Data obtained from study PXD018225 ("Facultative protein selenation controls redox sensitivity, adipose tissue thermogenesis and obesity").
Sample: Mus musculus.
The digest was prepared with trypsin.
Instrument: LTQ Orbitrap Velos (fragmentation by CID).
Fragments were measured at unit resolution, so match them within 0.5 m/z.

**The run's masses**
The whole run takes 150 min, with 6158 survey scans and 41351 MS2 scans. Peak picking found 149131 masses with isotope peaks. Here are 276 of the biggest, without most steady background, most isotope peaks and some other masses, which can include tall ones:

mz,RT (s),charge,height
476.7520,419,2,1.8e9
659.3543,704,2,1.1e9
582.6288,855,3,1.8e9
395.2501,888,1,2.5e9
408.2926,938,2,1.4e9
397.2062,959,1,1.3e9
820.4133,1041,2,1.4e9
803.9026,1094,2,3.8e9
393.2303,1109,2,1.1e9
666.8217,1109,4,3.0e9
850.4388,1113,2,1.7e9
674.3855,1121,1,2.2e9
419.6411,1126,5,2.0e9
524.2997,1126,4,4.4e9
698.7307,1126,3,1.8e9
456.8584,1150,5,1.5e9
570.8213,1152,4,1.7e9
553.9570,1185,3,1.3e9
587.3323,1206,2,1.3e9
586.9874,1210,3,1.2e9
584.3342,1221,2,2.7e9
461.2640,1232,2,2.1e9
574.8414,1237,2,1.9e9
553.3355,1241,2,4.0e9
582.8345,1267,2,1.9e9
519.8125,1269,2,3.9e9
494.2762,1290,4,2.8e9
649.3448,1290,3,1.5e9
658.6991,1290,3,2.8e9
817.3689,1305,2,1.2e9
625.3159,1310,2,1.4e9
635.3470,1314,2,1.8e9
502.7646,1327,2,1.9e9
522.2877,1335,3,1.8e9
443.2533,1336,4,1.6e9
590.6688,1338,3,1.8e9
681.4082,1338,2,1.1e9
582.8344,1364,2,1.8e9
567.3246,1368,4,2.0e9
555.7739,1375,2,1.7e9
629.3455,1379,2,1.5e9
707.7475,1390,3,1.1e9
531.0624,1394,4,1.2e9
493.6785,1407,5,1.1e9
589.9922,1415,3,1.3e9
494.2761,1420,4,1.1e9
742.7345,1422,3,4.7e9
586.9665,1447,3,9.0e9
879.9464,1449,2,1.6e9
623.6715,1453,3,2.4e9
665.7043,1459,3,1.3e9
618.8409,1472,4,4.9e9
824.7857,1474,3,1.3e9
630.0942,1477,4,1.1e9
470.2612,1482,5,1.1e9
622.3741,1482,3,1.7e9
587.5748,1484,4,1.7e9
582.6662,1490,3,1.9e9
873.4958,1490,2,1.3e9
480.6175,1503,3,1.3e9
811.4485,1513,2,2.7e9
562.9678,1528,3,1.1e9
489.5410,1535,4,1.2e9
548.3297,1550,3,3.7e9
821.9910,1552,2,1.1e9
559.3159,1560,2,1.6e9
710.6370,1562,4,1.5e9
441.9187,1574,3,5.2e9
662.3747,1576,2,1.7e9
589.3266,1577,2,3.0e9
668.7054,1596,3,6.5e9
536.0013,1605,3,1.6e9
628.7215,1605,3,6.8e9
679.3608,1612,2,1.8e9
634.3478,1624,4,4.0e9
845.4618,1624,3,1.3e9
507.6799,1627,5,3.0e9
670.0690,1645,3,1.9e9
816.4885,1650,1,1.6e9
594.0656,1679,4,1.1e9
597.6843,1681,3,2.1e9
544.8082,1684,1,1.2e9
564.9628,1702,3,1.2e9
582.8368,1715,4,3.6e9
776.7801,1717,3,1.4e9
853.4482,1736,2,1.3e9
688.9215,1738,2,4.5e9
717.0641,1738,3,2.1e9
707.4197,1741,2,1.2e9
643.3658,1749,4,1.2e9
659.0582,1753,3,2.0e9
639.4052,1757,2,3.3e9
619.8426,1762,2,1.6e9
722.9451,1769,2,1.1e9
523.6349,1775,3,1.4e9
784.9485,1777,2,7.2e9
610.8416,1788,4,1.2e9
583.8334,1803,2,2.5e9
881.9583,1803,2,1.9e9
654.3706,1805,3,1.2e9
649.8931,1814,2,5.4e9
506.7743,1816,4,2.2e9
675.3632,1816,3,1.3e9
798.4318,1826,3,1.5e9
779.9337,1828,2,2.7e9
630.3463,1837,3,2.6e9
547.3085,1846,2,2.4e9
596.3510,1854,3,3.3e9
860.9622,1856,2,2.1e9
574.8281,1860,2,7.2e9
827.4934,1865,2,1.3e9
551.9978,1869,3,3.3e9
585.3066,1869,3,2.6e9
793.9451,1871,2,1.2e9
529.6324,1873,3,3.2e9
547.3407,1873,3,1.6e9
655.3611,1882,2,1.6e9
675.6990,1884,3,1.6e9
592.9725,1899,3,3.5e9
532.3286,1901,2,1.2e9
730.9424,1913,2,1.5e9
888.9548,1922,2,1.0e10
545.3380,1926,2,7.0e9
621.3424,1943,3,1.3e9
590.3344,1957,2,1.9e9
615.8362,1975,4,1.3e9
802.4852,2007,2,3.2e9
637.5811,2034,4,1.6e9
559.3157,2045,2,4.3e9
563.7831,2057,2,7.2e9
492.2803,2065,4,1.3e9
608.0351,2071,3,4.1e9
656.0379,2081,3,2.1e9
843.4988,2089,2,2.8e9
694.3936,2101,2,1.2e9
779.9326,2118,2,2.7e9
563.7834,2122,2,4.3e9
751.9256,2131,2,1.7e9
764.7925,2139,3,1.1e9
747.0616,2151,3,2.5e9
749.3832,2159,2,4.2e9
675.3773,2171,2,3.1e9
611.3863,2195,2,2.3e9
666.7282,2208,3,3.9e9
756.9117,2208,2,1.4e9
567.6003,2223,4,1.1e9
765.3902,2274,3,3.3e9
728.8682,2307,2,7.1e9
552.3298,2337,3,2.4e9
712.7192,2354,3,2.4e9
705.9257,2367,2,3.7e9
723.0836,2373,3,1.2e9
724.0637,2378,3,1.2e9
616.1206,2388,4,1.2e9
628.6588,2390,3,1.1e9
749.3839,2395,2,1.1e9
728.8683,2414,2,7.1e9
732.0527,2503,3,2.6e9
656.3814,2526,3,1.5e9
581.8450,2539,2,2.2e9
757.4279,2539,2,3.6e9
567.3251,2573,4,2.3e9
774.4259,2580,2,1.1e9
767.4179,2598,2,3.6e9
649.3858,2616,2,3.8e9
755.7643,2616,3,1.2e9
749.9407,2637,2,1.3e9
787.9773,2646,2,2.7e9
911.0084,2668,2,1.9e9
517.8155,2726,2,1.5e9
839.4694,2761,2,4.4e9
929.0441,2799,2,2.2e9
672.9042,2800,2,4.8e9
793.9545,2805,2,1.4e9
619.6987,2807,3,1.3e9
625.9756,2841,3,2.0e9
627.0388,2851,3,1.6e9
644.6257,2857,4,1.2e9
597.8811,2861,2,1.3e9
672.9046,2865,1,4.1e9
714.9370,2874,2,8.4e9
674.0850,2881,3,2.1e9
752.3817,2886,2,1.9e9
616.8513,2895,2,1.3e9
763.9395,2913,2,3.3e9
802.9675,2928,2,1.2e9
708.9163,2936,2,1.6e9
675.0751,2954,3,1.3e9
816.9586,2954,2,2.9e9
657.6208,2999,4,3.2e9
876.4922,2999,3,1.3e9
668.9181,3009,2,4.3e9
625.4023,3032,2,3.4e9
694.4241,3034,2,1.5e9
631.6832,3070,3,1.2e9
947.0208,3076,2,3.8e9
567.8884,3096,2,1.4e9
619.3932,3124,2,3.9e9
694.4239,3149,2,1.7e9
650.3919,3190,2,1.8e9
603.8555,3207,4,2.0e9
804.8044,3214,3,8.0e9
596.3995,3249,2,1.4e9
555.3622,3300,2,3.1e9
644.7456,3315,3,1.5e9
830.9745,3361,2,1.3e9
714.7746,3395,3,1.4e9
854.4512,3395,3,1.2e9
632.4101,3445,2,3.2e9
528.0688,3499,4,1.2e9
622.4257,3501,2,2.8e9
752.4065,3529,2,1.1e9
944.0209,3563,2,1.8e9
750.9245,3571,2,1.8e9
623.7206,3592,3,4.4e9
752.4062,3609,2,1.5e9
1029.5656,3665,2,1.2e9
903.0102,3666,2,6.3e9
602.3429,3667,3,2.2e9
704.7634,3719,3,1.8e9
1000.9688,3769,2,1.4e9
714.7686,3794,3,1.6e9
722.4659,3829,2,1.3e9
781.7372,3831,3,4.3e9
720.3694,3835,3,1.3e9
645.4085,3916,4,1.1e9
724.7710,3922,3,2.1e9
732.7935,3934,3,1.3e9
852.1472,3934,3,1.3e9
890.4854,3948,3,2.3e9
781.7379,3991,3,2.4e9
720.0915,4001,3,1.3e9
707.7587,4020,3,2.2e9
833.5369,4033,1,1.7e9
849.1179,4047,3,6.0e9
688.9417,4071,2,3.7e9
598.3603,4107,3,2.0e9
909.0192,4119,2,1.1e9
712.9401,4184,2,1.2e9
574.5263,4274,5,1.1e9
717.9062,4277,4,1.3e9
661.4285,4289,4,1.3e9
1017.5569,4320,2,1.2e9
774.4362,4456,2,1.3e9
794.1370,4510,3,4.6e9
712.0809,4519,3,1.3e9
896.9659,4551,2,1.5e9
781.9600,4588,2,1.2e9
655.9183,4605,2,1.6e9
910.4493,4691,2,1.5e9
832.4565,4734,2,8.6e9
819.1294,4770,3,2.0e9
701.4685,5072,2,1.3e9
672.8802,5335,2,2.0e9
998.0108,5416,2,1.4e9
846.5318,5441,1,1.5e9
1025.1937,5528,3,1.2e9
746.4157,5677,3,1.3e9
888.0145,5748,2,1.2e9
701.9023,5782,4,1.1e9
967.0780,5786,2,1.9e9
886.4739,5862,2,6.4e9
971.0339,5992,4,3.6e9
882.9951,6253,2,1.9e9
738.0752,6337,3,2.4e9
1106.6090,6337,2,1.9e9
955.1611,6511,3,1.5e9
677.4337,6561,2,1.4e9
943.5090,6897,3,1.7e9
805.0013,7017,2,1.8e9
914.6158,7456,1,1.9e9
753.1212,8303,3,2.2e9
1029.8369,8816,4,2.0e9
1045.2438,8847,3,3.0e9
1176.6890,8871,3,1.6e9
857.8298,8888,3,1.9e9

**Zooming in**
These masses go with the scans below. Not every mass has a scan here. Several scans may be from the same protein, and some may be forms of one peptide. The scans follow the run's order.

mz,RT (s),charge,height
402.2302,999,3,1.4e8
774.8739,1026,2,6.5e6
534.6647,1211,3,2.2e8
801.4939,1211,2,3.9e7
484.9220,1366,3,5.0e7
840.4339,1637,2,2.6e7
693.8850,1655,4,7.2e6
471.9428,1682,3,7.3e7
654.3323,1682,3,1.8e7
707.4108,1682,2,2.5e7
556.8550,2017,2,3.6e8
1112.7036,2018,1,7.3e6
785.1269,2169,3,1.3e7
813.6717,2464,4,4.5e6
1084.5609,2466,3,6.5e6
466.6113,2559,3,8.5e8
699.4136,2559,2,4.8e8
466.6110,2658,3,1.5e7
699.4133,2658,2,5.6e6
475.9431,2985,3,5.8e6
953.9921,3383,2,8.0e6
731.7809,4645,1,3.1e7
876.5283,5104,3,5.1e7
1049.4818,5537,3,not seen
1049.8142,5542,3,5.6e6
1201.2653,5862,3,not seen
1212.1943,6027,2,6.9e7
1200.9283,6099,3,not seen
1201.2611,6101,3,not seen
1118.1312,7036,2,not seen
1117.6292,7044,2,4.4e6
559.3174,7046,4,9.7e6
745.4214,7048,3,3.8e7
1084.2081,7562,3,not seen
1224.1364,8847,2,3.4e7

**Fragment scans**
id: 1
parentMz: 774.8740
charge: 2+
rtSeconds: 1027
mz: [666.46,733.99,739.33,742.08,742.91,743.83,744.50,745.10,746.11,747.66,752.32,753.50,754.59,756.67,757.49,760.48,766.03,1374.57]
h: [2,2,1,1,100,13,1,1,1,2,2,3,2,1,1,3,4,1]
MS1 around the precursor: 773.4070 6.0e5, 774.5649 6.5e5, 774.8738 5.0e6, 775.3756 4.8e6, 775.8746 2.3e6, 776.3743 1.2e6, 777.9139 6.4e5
Assigned peaks:
parent-H2O 2+	766.03
b9	1374.57
Leading candidate: [TMT6plex]-AEC[Nethylmaleimide]M[Oxidation]LQQAER
How sure: 60%

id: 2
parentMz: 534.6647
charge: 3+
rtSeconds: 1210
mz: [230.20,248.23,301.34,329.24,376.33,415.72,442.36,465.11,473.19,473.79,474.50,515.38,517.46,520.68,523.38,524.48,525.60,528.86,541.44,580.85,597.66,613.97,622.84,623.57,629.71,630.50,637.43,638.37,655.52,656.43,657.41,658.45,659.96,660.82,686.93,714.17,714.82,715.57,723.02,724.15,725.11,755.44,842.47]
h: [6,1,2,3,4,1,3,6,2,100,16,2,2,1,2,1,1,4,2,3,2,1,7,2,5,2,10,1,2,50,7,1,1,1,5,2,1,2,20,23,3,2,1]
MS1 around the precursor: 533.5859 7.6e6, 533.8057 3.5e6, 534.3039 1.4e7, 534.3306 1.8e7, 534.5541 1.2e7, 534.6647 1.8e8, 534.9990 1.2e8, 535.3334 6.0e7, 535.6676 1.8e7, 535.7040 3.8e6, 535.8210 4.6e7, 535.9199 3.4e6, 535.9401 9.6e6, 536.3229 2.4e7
Assigned peaks:
b1	329.24
y1	376.33
b2	442.36
y6 2+	473.79
b3-H2O	523.38
parent-H2O 3+	528.86
y8 2+	580.85
y9 2+	637.43
b4	656.43
b4 isotope	657.41
b5	755.44
Leading candidate: [TMT6plex]-VLVDVSNNRK[TMT6plex]
How sure: 99%

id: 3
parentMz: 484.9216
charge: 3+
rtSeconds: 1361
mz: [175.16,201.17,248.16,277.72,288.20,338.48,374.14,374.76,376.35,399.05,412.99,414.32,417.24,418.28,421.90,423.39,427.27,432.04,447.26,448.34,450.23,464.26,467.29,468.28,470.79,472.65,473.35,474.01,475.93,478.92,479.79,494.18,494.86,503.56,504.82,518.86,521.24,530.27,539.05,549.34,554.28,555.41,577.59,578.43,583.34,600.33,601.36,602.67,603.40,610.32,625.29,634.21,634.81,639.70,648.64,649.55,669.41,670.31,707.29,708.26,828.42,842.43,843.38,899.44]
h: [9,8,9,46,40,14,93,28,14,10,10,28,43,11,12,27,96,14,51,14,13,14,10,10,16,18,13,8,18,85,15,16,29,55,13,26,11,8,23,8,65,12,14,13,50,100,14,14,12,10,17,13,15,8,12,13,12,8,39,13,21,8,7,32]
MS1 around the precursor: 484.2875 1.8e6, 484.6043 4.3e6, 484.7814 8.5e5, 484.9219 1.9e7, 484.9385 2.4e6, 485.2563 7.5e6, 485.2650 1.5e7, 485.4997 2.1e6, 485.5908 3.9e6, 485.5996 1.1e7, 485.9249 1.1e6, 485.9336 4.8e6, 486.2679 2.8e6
Assigned peaks:
y1	175.16
y4 2+	277.72
y2	288.20
b2	414.32
y3	417.24
y3 isotope	418.28
y6 2+	427.27
b6 2+	450.23
b3-H2O	467.29
parent-H2O 3+	478.92
b7 2+	518.86
y4	554.28
y4 isotope	555.41
b8 2+	583.34
b4	600.33
b4 isotope	601.36
y5	625.29
b9 2+	639.70
b5	828.42
b6	899.44
Leading candidate: [TMT6plex]-LAADC[Nethylmaleimide]AHELR
How sure: 99%

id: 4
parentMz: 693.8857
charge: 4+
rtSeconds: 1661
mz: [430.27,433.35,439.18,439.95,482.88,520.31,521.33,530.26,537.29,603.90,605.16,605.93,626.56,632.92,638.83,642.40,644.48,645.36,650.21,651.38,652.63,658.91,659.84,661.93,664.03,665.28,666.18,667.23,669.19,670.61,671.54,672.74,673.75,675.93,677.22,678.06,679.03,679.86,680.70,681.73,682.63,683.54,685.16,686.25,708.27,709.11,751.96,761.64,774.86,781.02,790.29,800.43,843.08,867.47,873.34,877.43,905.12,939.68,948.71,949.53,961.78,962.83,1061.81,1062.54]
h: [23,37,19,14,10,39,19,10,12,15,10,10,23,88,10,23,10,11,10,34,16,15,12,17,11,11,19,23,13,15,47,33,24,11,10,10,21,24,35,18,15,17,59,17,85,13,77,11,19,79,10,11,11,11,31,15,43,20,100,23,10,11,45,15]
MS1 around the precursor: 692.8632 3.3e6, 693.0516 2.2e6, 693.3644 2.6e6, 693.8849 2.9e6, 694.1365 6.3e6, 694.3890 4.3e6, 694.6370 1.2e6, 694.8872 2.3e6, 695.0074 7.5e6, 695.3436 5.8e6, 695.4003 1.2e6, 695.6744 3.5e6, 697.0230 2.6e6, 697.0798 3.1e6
Assigned peaks:
y2	433.35
y3	520.31
y10 2+	626.56
b11 3+	632.92
b5 2+	644.48
y4	651.38
b13 3+	708.27
b14 3+	751.96
b7 2+	761.64
b15 3+	781.02
y6	877.43
b10 2+	905.12
b11 2+	948.71
b13 2+	1061.81
Leading candidate: [TMT6plex]-K[TMT6plex]MK[TMT6plex]PDFSSAESPEMSGK[TMT6plex]
How sure: 99%

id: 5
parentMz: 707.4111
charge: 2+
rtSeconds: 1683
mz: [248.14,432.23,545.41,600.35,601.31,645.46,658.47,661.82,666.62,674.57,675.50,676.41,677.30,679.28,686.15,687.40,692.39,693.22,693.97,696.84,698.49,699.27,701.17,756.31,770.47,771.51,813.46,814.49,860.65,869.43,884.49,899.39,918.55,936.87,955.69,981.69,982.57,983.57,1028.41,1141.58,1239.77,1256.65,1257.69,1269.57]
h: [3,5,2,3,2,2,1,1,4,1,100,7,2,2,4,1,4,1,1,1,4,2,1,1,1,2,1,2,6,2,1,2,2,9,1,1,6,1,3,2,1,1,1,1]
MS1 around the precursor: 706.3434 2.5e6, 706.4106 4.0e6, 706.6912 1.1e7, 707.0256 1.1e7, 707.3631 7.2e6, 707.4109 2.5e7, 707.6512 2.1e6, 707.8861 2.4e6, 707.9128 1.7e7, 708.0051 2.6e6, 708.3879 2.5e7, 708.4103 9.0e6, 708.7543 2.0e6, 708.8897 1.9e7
Assigned peaks:
b2	432.23
parent-H2O 2+	698.49
b5	771.51
y8	982.57
y8 isotope	983.57
Leading candidate: [TMT6plex]-SDIIILAM[Oxidation]HR
How sure: 90%

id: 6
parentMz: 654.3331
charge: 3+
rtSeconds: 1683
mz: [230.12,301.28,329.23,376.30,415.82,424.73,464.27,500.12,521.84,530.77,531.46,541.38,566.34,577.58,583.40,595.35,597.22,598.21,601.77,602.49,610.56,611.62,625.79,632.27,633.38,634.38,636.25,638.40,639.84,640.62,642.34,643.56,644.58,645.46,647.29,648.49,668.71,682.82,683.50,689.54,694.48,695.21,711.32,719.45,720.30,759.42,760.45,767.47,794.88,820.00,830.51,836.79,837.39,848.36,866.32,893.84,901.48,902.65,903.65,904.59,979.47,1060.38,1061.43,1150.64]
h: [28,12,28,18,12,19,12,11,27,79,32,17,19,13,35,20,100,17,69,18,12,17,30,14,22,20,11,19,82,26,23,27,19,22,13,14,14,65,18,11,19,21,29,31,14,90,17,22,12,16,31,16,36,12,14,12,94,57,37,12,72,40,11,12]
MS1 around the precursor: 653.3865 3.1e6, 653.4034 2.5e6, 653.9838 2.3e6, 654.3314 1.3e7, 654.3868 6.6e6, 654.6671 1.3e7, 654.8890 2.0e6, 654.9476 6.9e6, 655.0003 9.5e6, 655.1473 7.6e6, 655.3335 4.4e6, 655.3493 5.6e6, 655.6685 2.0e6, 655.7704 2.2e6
Assigned peaks:
y6 2+	424.73
y3	500.12
y8-H2O 2+	521.84
y8 2+	530.77
y9 2+	566.34
y4	597.22
y4 isotope	598.21
y10 2+	601.77
b10 2+	625.79
parent-H2O 3+	648.49
b11 2+	682.82
y5	711.32
b5	759.42
b5 isotope	760.45
b6	830.51
y6	848.36
b14 2+	893.84
b7	901.48
b7 isotope	902.65
y8	1060.38
y8 isotope	1061.43
Leading candidate: [TMT6plex]-SLTLDAAPDHNPPC[Nethylmaleimide]R
How sure: 99%

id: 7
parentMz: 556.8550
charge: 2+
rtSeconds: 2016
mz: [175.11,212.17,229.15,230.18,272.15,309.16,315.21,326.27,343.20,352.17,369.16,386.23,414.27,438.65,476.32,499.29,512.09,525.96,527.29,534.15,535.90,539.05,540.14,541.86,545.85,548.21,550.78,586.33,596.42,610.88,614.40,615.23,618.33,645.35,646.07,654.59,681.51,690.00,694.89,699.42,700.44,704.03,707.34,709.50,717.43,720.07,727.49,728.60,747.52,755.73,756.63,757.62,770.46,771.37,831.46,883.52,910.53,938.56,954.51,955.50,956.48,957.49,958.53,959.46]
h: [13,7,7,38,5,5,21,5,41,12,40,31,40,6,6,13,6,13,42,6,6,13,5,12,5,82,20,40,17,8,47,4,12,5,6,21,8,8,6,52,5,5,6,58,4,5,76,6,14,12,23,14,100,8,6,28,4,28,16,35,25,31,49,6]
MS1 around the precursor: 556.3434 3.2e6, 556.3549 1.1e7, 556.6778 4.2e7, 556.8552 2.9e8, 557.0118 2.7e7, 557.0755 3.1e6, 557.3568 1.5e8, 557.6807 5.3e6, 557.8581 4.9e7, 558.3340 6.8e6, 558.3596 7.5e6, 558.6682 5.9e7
Assigned peaks:
y1	175.11
y2-NH3	272.15
a1	315.21
b1	343.20
y3-NH3	369.16
y3	386.23
b2	414.27
y4	499.29
b3	527.29
parent-H2O 2+	548.21
y5	586.33
b4-H2O	596.42
b4	614.40
b4 isotope	615.23
y6-H2O	681.51
y6	699.42
y6 isotope	700.44
b5-H2O	709.50
b5	727.49
b5 isotope	728.60
y7	770.46
y7 isotope	771.37
b7	938.56
Leading candidate: [TMT6plex]-LAISIPNR
How sure: 99%

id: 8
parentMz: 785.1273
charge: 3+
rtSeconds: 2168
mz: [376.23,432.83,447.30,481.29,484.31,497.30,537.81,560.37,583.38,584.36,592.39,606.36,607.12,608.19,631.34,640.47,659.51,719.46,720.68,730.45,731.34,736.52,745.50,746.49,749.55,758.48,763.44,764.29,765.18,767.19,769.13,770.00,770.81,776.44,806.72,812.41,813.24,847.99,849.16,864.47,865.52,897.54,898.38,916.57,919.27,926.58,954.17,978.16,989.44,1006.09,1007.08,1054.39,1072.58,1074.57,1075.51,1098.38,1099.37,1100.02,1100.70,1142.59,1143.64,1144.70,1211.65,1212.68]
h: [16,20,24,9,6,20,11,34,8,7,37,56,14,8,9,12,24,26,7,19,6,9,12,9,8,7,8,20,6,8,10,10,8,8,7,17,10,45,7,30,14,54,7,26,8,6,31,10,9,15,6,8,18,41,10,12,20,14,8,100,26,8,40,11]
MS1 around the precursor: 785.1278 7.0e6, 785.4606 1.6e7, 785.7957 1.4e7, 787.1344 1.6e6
Assigned peaks:
y1	376.23
b5 2+	432.83
y2	447.30
b6 2+	481.29
y11 3+	497.30
b7 2+	537.81
y3	560.37
b8 2+	606.36
y9 2+	640.47
y4	659.51
b10 2+ or b4-NH3	719.46
y5	730.45
y5 isotope	731.34
b4 or y11-H2O 2+	736.52
y11 2+	745.50
b11 2+	812.41
b12 2+	847.99
b5	864.47
b5 isotope	865.52
b13 2+	897.54
y6	916.57
b14 2+	954.17
b15 2+	989.44
y15 2+	1006.09
b7	1074.57
b7 isotope	1075.51
y8	1142.59
y8 isotope	1143.64
b8	1211.65
b8 isotope	1212.68
Leading candidate: [TMT6plex]-LHQQQPLHPEWAVLAK[TMT6plex]
How sure: 99%

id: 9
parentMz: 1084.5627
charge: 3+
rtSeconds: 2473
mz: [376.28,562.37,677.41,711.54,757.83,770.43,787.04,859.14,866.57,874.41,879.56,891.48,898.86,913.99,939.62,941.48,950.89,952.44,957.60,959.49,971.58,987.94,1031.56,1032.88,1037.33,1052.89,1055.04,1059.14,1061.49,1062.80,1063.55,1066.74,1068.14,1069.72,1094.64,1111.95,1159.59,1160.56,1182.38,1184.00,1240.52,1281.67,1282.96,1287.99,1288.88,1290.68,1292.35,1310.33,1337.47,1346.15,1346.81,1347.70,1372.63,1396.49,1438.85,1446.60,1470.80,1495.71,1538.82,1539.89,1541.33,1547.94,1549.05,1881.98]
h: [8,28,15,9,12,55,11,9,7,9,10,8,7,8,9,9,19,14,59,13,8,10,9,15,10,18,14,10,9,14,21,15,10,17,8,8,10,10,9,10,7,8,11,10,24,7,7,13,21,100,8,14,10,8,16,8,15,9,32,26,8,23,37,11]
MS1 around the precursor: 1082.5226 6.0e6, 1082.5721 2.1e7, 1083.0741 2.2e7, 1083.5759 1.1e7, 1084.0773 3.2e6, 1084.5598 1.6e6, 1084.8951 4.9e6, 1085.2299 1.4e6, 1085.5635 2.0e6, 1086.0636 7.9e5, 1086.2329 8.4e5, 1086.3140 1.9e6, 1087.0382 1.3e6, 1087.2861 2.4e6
Assigned peaks:
y1	376.28
y3	562.37
y4	677.41
b7	874.41
y11 2+	891.48
y12 2+	941.48
b17 2+	987.94
y15 2+	1111.95
b10	1159.59
b11-H2O	1240.52
y19 2+	1282.96
b20 2+	1287.99
b21 2+	1346.15
b23 2+	1438.85
b13	1470.80
y9	1538.82
y9 isotope	1539.89
Leading candidate: [TMT6plex]-NETGGGEGVEVLVNEPYEK[TMT6plex]DDGEK[TMT6plex]
How sure: 90%

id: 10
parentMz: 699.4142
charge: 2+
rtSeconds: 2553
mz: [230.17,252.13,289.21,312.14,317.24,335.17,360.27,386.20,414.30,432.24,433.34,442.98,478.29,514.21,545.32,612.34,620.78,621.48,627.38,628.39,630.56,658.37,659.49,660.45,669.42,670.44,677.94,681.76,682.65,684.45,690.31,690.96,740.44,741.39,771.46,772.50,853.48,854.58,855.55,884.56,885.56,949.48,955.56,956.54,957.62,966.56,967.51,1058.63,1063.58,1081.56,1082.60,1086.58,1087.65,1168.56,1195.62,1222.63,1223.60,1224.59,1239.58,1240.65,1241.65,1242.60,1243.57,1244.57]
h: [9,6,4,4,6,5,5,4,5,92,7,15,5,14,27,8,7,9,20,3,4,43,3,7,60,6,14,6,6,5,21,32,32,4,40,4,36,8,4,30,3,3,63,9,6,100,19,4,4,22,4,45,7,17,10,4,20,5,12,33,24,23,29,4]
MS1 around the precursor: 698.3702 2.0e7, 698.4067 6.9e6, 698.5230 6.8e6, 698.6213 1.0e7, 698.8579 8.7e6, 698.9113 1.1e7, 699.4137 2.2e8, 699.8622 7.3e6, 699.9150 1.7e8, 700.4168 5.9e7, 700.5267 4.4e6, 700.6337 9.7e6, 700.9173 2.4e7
Relative to scan 5, this peptide measures about 15.99 Da lighter. Shared peaks include scan 5's b2 and b5. Moved by the same mass: that scan's y8 to 966.56.
Assigned peaks:
a1	289.21
y2	312.14
b1	317.24
b2-H2O	414.30
b2	432.24
b2 isotope	433.34
y4	514.21
b3	545.32
y5	627.38
y5 isotope	628.39
b4	658.37
b4 isotope	659.49
parent-H2O 2+	690.31
y6	740.44
y6 isotope	741.39
b5	771.46
b5 isotope	772.50
y7	853.48
y7 isotope	854.58
b6	884.56
b6 isotope	885.56
y8-NH3	949.48
b7	955.56
b7 isotope	956.54
y8	966.56
y8 isotope	967.51
a8	1058.63
y9-H2O	1063.58
y9	1081.56
y9 isotope	1082.60
b8	1086.58
b8 isotope	1087.65
b9	1223.60
b9 isotope	1224.59
Leading candidate: [TMT6plex]-SDIIILAMHR
How sure: 99%

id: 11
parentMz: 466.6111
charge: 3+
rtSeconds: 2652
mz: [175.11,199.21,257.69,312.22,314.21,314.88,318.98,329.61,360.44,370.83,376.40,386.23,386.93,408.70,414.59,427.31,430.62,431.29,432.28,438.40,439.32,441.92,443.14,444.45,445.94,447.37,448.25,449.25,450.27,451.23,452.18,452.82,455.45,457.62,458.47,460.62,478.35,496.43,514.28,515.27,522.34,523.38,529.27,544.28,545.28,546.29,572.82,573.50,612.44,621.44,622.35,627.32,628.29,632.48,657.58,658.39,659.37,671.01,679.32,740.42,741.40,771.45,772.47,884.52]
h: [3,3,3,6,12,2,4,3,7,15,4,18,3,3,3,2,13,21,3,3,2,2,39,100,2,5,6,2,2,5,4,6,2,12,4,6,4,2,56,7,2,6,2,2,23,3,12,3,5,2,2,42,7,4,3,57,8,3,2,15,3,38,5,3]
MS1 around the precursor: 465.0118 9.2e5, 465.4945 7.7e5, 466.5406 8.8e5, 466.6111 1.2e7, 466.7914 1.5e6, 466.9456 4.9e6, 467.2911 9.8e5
The same neutral mass as scan 10, in a different charge state, but 2 min later. The peaks in common include scan 10's b3, b4, b5, b6, y2, y4, y5 and y6.
Assigned peaks:
y1	175.11
y2	312.22
y5 2+	314.21
y6 2+	370.83
b5 2+	386.23
y7 2+	427.31
y3	443.14
y4	514.28
y4 isotope	515.27
b3	545.28
b3 isotope	546.29
b9 2+	612.44
y5	627.32
y5 isotope	628.29
b4	658.39
b4 isotope	659.37
y6	740.42
y6 isotope	741.40
b5	771.45
b5 isotope	772.47
b6	884.52
Leading candidate: [TMT6plex]-SDIIILAMHR
How sure: 99%

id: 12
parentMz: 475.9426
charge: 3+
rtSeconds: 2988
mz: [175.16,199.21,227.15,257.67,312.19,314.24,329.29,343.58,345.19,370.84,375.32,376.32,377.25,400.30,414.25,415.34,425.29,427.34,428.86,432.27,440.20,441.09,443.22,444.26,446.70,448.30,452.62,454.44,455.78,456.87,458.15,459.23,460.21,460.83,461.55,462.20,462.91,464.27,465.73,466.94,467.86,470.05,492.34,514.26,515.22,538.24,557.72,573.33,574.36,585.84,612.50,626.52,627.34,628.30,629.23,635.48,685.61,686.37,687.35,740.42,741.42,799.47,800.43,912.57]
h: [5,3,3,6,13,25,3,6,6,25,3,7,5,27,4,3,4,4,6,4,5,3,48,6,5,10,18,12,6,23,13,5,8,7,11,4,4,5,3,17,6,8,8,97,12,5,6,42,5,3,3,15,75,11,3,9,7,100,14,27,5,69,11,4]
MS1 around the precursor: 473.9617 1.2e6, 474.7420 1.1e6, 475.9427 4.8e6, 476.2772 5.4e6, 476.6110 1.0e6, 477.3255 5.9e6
Compared with scan 10, this peptide measures about 27.99 Da heavier. Shared peaks include scan 10's y2, y4, y5 and y6. Moved by the same mass: that scan's b1 to 345.19, b2 to 460.21, b3 to 573.33, b4 to 686.37, b5 to 799.47.
Assigned peaks:
y1	175.16
y4 2+	257.67
y2	312.19
y5 2+	314.24
b1	345.19
y6 2+	370.84
b5 2+	400.30
y7 2+	427.34
a2	432.27
y3	443.22
y3 isotope	444.26
b6 2+	456.87
b2	460.21
parent-H2O 3+	470.05
b7 2+	492.34
y4	514.26
y4 isotope	515.22
b3	573.33
b3 isotope	574.36
b9 2+	626.52
y5	627.34
y5 isotope	628.30
b4	686.37
b4 isotope	687.35
y6	740.42
y6 isotope	741.42
b5	799.47
b5 isotope	800.43
b6	912.57
Leading candidate: [TMT6plex]-S[Formyl]DIIILAMHR
How sure: 85%

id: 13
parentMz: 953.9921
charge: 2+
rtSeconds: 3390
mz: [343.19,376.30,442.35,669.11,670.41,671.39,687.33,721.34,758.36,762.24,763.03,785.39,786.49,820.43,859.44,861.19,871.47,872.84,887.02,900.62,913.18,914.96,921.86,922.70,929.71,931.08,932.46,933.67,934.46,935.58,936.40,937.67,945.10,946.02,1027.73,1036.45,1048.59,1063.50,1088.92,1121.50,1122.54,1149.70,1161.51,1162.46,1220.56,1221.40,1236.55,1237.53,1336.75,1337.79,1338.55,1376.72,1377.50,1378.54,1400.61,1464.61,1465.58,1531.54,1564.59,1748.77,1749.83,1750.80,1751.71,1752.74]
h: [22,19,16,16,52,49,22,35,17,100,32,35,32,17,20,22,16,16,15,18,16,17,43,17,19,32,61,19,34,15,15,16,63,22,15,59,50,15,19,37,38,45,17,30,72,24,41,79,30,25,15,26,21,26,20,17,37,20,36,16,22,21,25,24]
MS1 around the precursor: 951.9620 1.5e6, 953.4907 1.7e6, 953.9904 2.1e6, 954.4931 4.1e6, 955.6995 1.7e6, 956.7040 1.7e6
Assigned peaks:
y1	376.30
b8	687.33
y4	721.34
b9	758.36
y5	820.43
b10	871.47
parent-H2O 2+	945.10
y7	1036.45
y8	1149.70
y9	1220.56
y9 isotope	1221.40
y11	1376.72
b16	1531.54
Leading candidate: GDVGMAGVAIDTVEDTK[TMT6plex]
How sure: 95%

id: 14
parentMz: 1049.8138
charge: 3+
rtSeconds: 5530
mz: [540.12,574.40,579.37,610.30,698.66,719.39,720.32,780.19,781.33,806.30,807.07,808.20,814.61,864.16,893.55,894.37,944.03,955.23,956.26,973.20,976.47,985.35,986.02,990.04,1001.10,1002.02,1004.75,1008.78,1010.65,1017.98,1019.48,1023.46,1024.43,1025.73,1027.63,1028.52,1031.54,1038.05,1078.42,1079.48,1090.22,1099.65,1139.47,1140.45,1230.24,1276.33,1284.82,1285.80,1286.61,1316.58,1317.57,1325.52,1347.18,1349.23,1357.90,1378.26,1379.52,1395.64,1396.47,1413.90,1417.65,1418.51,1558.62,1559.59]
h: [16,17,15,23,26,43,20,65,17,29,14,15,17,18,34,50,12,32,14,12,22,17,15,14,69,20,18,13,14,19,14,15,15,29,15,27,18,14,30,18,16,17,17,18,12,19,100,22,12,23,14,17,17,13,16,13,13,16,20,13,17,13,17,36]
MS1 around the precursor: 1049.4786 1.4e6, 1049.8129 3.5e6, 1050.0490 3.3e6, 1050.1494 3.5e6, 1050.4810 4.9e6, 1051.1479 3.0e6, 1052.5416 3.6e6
Assigned peaks:
y4	579.37
y6	806.30
y7	893.55
b14 2+	955.23
b15 2+	1004.75
y8	1024.43
y17 2+	1038.05
y9	1139.47
b20 2+	1284.82
b9	1316.58
b9 isotope	1317.57
b10	1417.65
b10 isotope	1418.51
Leading candidate: [TMT6plex]-EAQNTC[Nethylmaleimide]AMLTTFNEVDMSNIQEM[Oxidation]R isolated at M+1
How sure: 85%

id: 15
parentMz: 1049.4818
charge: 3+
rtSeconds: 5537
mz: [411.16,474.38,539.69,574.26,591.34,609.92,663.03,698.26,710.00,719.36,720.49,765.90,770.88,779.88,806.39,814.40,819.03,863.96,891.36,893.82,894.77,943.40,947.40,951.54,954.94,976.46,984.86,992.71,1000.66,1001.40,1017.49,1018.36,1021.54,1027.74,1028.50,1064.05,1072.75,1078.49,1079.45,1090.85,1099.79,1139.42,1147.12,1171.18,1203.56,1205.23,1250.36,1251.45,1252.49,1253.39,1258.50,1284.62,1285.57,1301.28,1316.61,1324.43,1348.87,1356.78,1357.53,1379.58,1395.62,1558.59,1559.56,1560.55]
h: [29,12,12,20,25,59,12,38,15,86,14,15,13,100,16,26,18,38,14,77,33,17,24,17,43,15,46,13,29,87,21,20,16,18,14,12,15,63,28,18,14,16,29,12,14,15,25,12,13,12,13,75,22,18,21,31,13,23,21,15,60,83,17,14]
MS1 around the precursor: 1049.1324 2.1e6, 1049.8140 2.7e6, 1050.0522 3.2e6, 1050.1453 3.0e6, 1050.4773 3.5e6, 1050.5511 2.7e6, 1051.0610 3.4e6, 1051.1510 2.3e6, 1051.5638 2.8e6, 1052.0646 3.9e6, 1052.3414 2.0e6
Assigned peaks:
y6	806.39
b14 2+	954.94
b6	1001.40
y9	1139.42
b18 2+	1171.18
b8	1203.56
b20 2+	1284.62
b9	1316.61
b21 2+	1348.87
Leading candidate: [TMT6plex]-EAQNTC[Nethylmaleimide]AMLTTFNEVDMSNIQEM[Oxidation]R
How sure: 90%

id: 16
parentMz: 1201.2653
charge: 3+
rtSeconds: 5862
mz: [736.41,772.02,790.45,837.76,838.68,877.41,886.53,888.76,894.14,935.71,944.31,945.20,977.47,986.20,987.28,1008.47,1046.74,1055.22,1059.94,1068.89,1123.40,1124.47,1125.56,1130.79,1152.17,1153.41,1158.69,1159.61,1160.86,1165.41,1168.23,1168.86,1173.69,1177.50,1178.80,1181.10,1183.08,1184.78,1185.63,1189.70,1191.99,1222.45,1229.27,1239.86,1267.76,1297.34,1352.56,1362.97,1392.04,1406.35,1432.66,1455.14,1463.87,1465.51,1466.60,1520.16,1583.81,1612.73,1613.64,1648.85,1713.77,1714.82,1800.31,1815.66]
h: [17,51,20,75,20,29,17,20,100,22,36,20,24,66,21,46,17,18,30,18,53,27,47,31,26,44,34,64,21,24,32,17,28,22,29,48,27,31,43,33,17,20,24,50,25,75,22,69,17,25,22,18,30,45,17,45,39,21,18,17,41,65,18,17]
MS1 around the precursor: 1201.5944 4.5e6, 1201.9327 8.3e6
Assigned peaks:
b8 2+	736.41
b9 2+	772.02
y6	790.45
b10 2+	837.76
y7	877.41
b11 2+	894.14
y8	1008.47
b14 2+	1068.89
y9	1123.40
y9 isotope	1124.47
b15 2+	1125.56
y10	1222.45
b17 2+	1239.86
b18 2+	1297.34
b19 2+	1362.97
b20 2+	1406.35
y12	1465.51
y12 isotope	1466.60
b22 2+	1520.16
b23 2+	1583.81
y13	1612.73
y13 isotope	1613.64
y14 or b25 2+	1713.77
Leading candidate: [TMT6plex]-LK[TMT6plex]EAQNTC[Nethylmaleimide]AMLTTFNEVDMSNIQEMR isolated at M+1
How sure: 98%

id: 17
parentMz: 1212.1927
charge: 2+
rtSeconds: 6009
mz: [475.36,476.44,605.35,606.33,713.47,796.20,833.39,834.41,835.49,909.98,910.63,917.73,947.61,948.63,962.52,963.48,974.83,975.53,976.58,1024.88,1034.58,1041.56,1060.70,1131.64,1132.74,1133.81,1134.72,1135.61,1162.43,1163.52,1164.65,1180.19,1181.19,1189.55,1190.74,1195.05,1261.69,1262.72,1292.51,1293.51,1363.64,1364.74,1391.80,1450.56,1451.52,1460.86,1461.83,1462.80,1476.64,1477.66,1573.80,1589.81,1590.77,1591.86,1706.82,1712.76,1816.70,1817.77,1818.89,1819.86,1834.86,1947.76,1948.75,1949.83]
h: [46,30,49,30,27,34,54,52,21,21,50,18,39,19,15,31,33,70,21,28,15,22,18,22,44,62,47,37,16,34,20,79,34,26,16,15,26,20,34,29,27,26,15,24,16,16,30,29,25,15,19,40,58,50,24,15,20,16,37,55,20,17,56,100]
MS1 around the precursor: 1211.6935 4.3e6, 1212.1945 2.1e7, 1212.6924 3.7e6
Assigned peaks:
y2	475.36
b3	605.35
b5	833.39
y12 2+	909.98
y4	947.61
y4 isotope	948.63
b6	962.52
y5	1060.70
y6	1131.64
b8	1162.43
y9	1460.86
y10	1589.81
Leading candidate: [TMT6plex]-IFDIDEAEEAIK[TMT6plex]DVK[TMT6plex] isolated at M+1
How sure: 90%

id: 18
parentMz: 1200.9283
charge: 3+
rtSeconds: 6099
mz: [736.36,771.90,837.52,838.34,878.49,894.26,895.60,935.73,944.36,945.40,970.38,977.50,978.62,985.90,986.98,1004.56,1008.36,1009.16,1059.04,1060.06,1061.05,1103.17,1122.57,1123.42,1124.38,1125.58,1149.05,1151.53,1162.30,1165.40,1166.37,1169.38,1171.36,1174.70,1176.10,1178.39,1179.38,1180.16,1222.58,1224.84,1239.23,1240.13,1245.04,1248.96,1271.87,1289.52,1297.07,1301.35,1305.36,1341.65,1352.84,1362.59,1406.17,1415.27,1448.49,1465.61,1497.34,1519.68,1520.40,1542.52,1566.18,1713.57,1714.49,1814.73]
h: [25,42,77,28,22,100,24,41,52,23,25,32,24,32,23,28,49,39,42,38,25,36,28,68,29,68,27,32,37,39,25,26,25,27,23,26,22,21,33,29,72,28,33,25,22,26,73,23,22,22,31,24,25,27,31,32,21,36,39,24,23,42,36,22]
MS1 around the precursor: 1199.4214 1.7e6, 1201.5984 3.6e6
Assigned peaks:
b8 2+	736.36
b9 2+	771.90
b10 2+	837.52
b11 2+	894.26
b12 2+	944.36
y8	1008.36
y9	1123.42
y9 isotope	1124.38
b15 2+	1125.58
y10	1222.58
b18 2+	1297.07
b19 2+	1362.59
b20 2+	1406.17
y12	1465.61
b22 2+	1519.68
y14 or b25 2+	1713.57
y15	1814.73
Leading candidate: [TMT6plex]-LK[TMT6plex]EAQNTC[Nethylmaleimide]AMLTTFNEVDMSNIQEMR
How sure: 99%

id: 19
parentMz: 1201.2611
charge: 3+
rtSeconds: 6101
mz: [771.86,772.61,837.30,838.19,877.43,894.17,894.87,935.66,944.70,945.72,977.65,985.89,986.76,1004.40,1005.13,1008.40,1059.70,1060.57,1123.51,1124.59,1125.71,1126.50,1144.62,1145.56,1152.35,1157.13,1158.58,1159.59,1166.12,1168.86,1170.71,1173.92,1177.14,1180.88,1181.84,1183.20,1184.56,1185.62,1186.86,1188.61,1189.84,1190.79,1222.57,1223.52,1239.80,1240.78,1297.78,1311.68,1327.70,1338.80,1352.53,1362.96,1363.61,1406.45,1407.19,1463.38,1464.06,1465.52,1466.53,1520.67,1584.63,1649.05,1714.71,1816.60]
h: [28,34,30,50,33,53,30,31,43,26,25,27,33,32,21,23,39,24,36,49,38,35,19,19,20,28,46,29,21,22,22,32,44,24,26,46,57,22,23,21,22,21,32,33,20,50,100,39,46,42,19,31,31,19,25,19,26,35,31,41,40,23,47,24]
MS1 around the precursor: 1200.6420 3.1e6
Compared with scan 18, the neutral mass is about 1.00 Da heavier. Shared peaks include scan 18's b9 2+, b11 2+, b12 2+, y8, y9 and y10.
Assigned peaks:
b9 2+	771.86
y7	877.43
b11 2+	894.17
b12 2+	944.70
y8	1008.40
y9	1123.51
b16-H2O 2+	1181.84
y10	1222.57
b18 2+	1297.78
b19 2+	1363.61
b21 2+	1464.06
b22 2+	1520.67
b23 2+	1584.63
b24 2+	1649.05
y14	1714.71
Leading candidate: [TMT6plex]-LK[TMT6plex]EAQNTC[Nethylmaleimide]AMLTTFN[Deamidated]EVDMSNIQEMR
How sure: 65%
Competing matches: [TMT6plex]-LK[TMT6plex]EAQNTC[Nethylmaleimide]AMLTTFNEVDMSNIQEMR isolated at M+1 5%

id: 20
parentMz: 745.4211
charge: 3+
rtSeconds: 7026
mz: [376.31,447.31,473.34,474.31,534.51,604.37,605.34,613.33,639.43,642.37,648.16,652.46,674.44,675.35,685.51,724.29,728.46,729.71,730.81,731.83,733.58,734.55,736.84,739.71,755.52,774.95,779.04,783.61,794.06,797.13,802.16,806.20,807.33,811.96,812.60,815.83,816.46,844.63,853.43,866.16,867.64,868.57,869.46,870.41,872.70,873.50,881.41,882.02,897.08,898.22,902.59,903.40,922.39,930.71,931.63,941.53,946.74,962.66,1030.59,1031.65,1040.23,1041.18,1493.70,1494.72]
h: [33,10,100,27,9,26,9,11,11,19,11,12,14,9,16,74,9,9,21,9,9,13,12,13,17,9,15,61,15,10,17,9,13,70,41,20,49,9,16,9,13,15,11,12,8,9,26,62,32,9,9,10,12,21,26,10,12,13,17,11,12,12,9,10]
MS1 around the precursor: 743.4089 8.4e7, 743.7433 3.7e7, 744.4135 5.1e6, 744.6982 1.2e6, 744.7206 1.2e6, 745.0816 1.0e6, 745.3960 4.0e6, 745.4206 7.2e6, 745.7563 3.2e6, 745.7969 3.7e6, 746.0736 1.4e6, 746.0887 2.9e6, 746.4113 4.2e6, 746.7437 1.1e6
Assigned peaks:
y1	376.31
y2	473.34
y2 isotope	474.31
y3	604.37
y3 isotope	605.34
b4	642.37
b9 2+	648.16
b10-H2O 2+	674.44
parent-H2O 3+	739.71
b5	755.52
y11 2+	797.13
b12 2+	815.83
y5	869.46
b13-H2O 2+	872.70
b6	902.59
y14 2+	946.74
b7	1030.59
b7 isotope	1031.65
Leading candidate: [TMT6plex]-IIADIFQYTAQHMPK[TMT6plex]
How sure: 99%

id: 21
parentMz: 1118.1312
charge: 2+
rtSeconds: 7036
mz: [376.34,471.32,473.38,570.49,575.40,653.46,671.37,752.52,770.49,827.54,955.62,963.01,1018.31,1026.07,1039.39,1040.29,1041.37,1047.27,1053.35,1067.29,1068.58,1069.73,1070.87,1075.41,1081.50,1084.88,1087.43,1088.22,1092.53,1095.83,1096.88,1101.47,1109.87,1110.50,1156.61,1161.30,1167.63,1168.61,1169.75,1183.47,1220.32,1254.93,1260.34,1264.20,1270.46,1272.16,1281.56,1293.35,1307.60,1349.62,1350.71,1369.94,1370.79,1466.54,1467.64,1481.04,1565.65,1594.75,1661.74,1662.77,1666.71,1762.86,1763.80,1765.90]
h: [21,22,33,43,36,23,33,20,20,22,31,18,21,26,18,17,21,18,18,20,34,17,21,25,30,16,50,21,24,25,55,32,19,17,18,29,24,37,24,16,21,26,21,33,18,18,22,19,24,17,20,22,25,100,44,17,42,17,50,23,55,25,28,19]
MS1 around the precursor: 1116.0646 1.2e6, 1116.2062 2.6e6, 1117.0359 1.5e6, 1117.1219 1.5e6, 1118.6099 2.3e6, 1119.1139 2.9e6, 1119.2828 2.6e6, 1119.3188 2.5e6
Assigned peaks:
y1	376.34
y2	473.38
y7	1041.37
Leading candidate: [TMT6plex]-IIADIFQYTAQHMPK[TMT6plex] isolated at M+1
How sure: 30%
Competing matches: [TMT6plex]-SASSTK[TMT6plex]SSSTDPPAPK[TMT6plex] 5%
The evidence is split between these peptides.

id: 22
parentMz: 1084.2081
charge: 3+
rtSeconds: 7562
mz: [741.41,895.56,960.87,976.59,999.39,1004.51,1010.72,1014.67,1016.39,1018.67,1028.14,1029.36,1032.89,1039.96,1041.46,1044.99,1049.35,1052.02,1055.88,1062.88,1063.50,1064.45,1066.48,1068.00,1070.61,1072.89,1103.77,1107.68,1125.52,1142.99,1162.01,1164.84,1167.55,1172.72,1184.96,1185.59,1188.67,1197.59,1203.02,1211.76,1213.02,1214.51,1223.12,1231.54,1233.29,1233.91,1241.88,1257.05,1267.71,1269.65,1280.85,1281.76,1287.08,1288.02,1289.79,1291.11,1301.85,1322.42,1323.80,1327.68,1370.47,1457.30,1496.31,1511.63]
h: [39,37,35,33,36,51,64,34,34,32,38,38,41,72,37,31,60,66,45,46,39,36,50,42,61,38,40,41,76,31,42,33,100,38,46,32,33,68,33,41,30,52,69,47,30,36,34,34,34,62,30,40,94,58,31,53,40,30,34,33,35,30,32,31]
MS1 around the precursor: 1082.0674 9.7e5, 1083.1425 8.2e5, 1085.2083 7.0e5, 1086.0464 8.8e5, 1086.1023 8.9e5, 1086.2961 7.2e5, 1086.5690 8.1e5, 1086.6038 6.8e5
Assigned peaks: no ion series assigned
Leading candidate: unidentified

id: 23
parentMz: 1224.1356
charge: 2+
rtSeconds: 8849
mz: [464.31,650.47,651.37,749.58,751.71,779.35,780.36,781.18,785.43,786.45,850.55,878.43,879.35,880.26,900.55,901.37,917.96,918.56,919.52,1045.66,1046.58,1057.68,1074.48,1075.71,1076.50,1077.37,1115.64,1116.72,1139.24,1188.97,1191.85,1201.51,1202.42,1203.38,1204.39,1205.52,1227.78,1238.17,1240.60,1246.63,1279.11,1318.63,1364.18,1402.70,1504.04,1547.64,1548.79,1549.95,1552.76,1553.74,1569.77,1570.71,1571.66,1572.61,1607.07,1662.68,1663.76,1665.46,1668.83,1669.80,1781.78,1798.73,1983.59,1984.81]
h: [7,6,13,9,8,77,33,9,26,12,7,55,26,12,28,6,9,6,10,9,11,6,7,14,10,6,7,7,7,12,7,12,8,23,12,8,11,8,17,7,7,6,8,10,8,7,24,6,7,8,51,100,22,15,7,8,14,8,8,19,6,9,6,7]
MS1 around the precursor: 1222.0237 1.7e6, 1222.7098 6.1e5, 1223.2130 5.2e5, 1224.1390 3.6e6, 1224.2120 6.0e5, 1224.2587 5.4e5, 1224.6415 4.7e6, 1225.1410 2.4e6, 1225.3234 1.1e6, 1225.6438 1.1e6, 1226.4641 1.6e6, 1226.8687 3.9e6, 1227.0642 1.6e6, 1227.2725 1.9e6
Assigned peaks:
b2	464.31
b3	650.47
b4	779.35
b4 isotope	780.36
y7	785.43
y7 isotope	786.45
a5	850.55
b5	878.43
b5 isotope	879.35
y8	900.55
y8 isotope	901.37
b7	1046.58
b8-H2O	1115.64
y10	1201.51
y10 isotope	1202.42
b9	1246.63
b11	1547.64
y14-NH3	1552.76
y14	1569.77
b12	1662.68
y15	1668.83
Leading candidate: [TMT6plex]-SFWEVPASIWDDINNVGLR
How sure: 90%

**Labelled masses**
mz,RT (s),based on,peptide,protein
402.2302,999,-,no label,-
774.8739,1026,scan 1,[TMT6plex]-AEC[Nethylmaleimide]M[Oxidation]LQQAER (uncertain),"Lcp1, if the peptide is right"
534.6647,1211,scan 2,[TMT6plex]-VLVDVSNNRK[TMT6plex],Steap4
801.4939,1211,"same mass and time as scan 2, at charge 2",[TMT6plex]-VLVDVSNNRK[TMT6plex],Steap4
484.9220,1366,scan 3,[TMT6plex]-LAADC[Nethylmaleimide]AHELR,Dhrs1
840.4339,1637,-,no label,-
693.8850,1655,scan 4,[TMT6plex]-K[TMT6plex]MK[TMT6plex]PDFSSAESPEMSGK[TMT6plex],Dhrs1
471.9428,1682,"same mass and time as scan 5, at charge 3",[TMT6plex]-SDIIILAM[Oxidation]HR,Steap4
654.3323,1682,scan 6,[TMT6plex]-SLTLDAAPDHNPPC[Nethylmaleimide]R,Nbr1
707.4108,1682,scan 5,[TMT6plex]-SDIIILAM[Oxidation]HR,Steap4
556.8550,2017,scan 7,[TMT6plex]-LAISIPNR,Steap4
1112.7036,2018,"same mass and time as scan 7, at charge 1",[TMT6plex]-LAISIPNR,Steap4
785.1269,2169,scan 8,[TMT6plex]-LHQQQPLHPEWAVLAK[TMT6plex],Mmut
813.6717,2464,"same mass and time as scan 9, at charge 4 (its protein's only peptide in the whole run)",[TMT6plex]-NETGGGEGVEVLVNEPYEK[TMT6plex]DDGEK[TMT6plex],Pitpna (rests on one peptide)
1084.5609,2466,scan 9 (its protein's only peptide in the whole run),[TMT6plex]-NETGGGEGVEVLVNEPYEK[TMT6plex]DDGEK[TMT6plex],Pitpna (rests on one peptide)
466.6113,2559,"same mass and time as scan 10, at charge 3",[TMT6plex]-SDIIILAMHR,Steap4
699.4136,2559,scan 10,[TMT6plex]-SDIIILAMHR,Steap4
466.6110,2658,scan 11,[TMT6plex]-SDIIILAMHR,Steap4
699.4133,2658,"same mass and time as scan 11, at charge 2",[TMT6plex]-SDIIILAMHR,Steap4
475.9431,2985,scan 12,[TMT6plex]-S[Formyl]DIIILAMHR,Steap4
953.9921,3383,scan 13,GDVGMAGVAIDTVEDTK[TMT6plex],Mmut
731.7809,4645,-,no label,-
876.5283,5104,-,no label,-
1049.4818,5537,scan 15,[TMT6plex]-EAQNTC[Nethylmaleimide]AMLTTFNEVDMSNIQEM[Oxidation]R,Dlst
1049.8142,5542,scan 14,[TMT6plex]-EAQNTC[Nethylmaleimide]AMLTTFNEVDMSNIQEM[Oxidation]R isolated at M+1,Dlst
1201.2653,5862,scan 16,[TMT6plex]-LK[TMT6plex]EAQNTC[Nethylmaleimide]AMLTTFNEVDMSNIQEMR isolated at M+1,Dlst
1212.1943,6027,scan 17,[TMT6plex]-IFDIDEAEEAIK[TMT6plex]DVK[TMT6plex] isolated at M+1,Eif2s2
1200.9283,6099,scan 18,[TMT6plex]-LK[TMT6plex]EAQNTC[Nethylmaleimide]AMLTTFNEVDMSNIQEMR,Dlst
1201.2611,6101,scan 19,[TMT6plex]-LK[TMT6plex]EAQNTC[Nethylmaleimide]AMLTTFN[Deamidated]EVDMSNIQEMR (uncertain),"Dlst, if the peptide is right"
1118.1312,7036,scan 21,[TMT6plex]-IIADIFQYTAQHMPK[TMT6plex] isolated at M+1 (only a guess),"Mmut, if the peptide is right"
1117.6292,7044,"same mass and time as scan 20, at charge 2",[TMT6plex]-IIADIFQYTAQHMPK[TMT6plex],Mmut
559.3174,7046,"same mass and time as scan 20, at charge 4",[TMT6plex]-IIADIFQYTAQHMPK[TMT6plex],Mmut
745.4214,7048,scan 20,[TMT6plex]-IIADIFQYTAQHMPK[TMT6plex],Mmut
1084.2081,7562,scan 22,no label,-
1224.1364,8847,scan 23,[TMT6plex]-SFWEVPASIWDDINNVGLR,Dhrs1

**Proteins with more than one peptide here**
- Scans 2, 5, 7, 10, 11 and 12: 3 peptides of Metalloreductase STEAP4 (Steap4, Q923B6). These scans cover residues 74-83, 100-109 and 238-245 of its 470 residues.
- Scans 3, 4 and 23: 3 peptides of Dehydrogenase/reductase SDR family member 1 (Dhrs1, Q99L04). These scans cover residues 107-125, 173-182 and 218-234 of its 313 residues.
- Scans 8, 13 and 20: 3 peptides of Methylmalonyl-CoA mutase, mitochondrial (Mmut, P16332). These scans cover residues 31-46, 153-169 and 239-253 of its 748 residues. Scan 21 may belong here too.
- Scans 14, 15, 16 and 18: 2 peptides of Dihydrolipoyllysine-residue succinyltransferase component of 2-oxoglutarate dehydrogenase complex, mitochondrial (Dlst, Q9D2G2). These scans cover residues 239-264 of its 454 residues. Scan 19 may belong here too.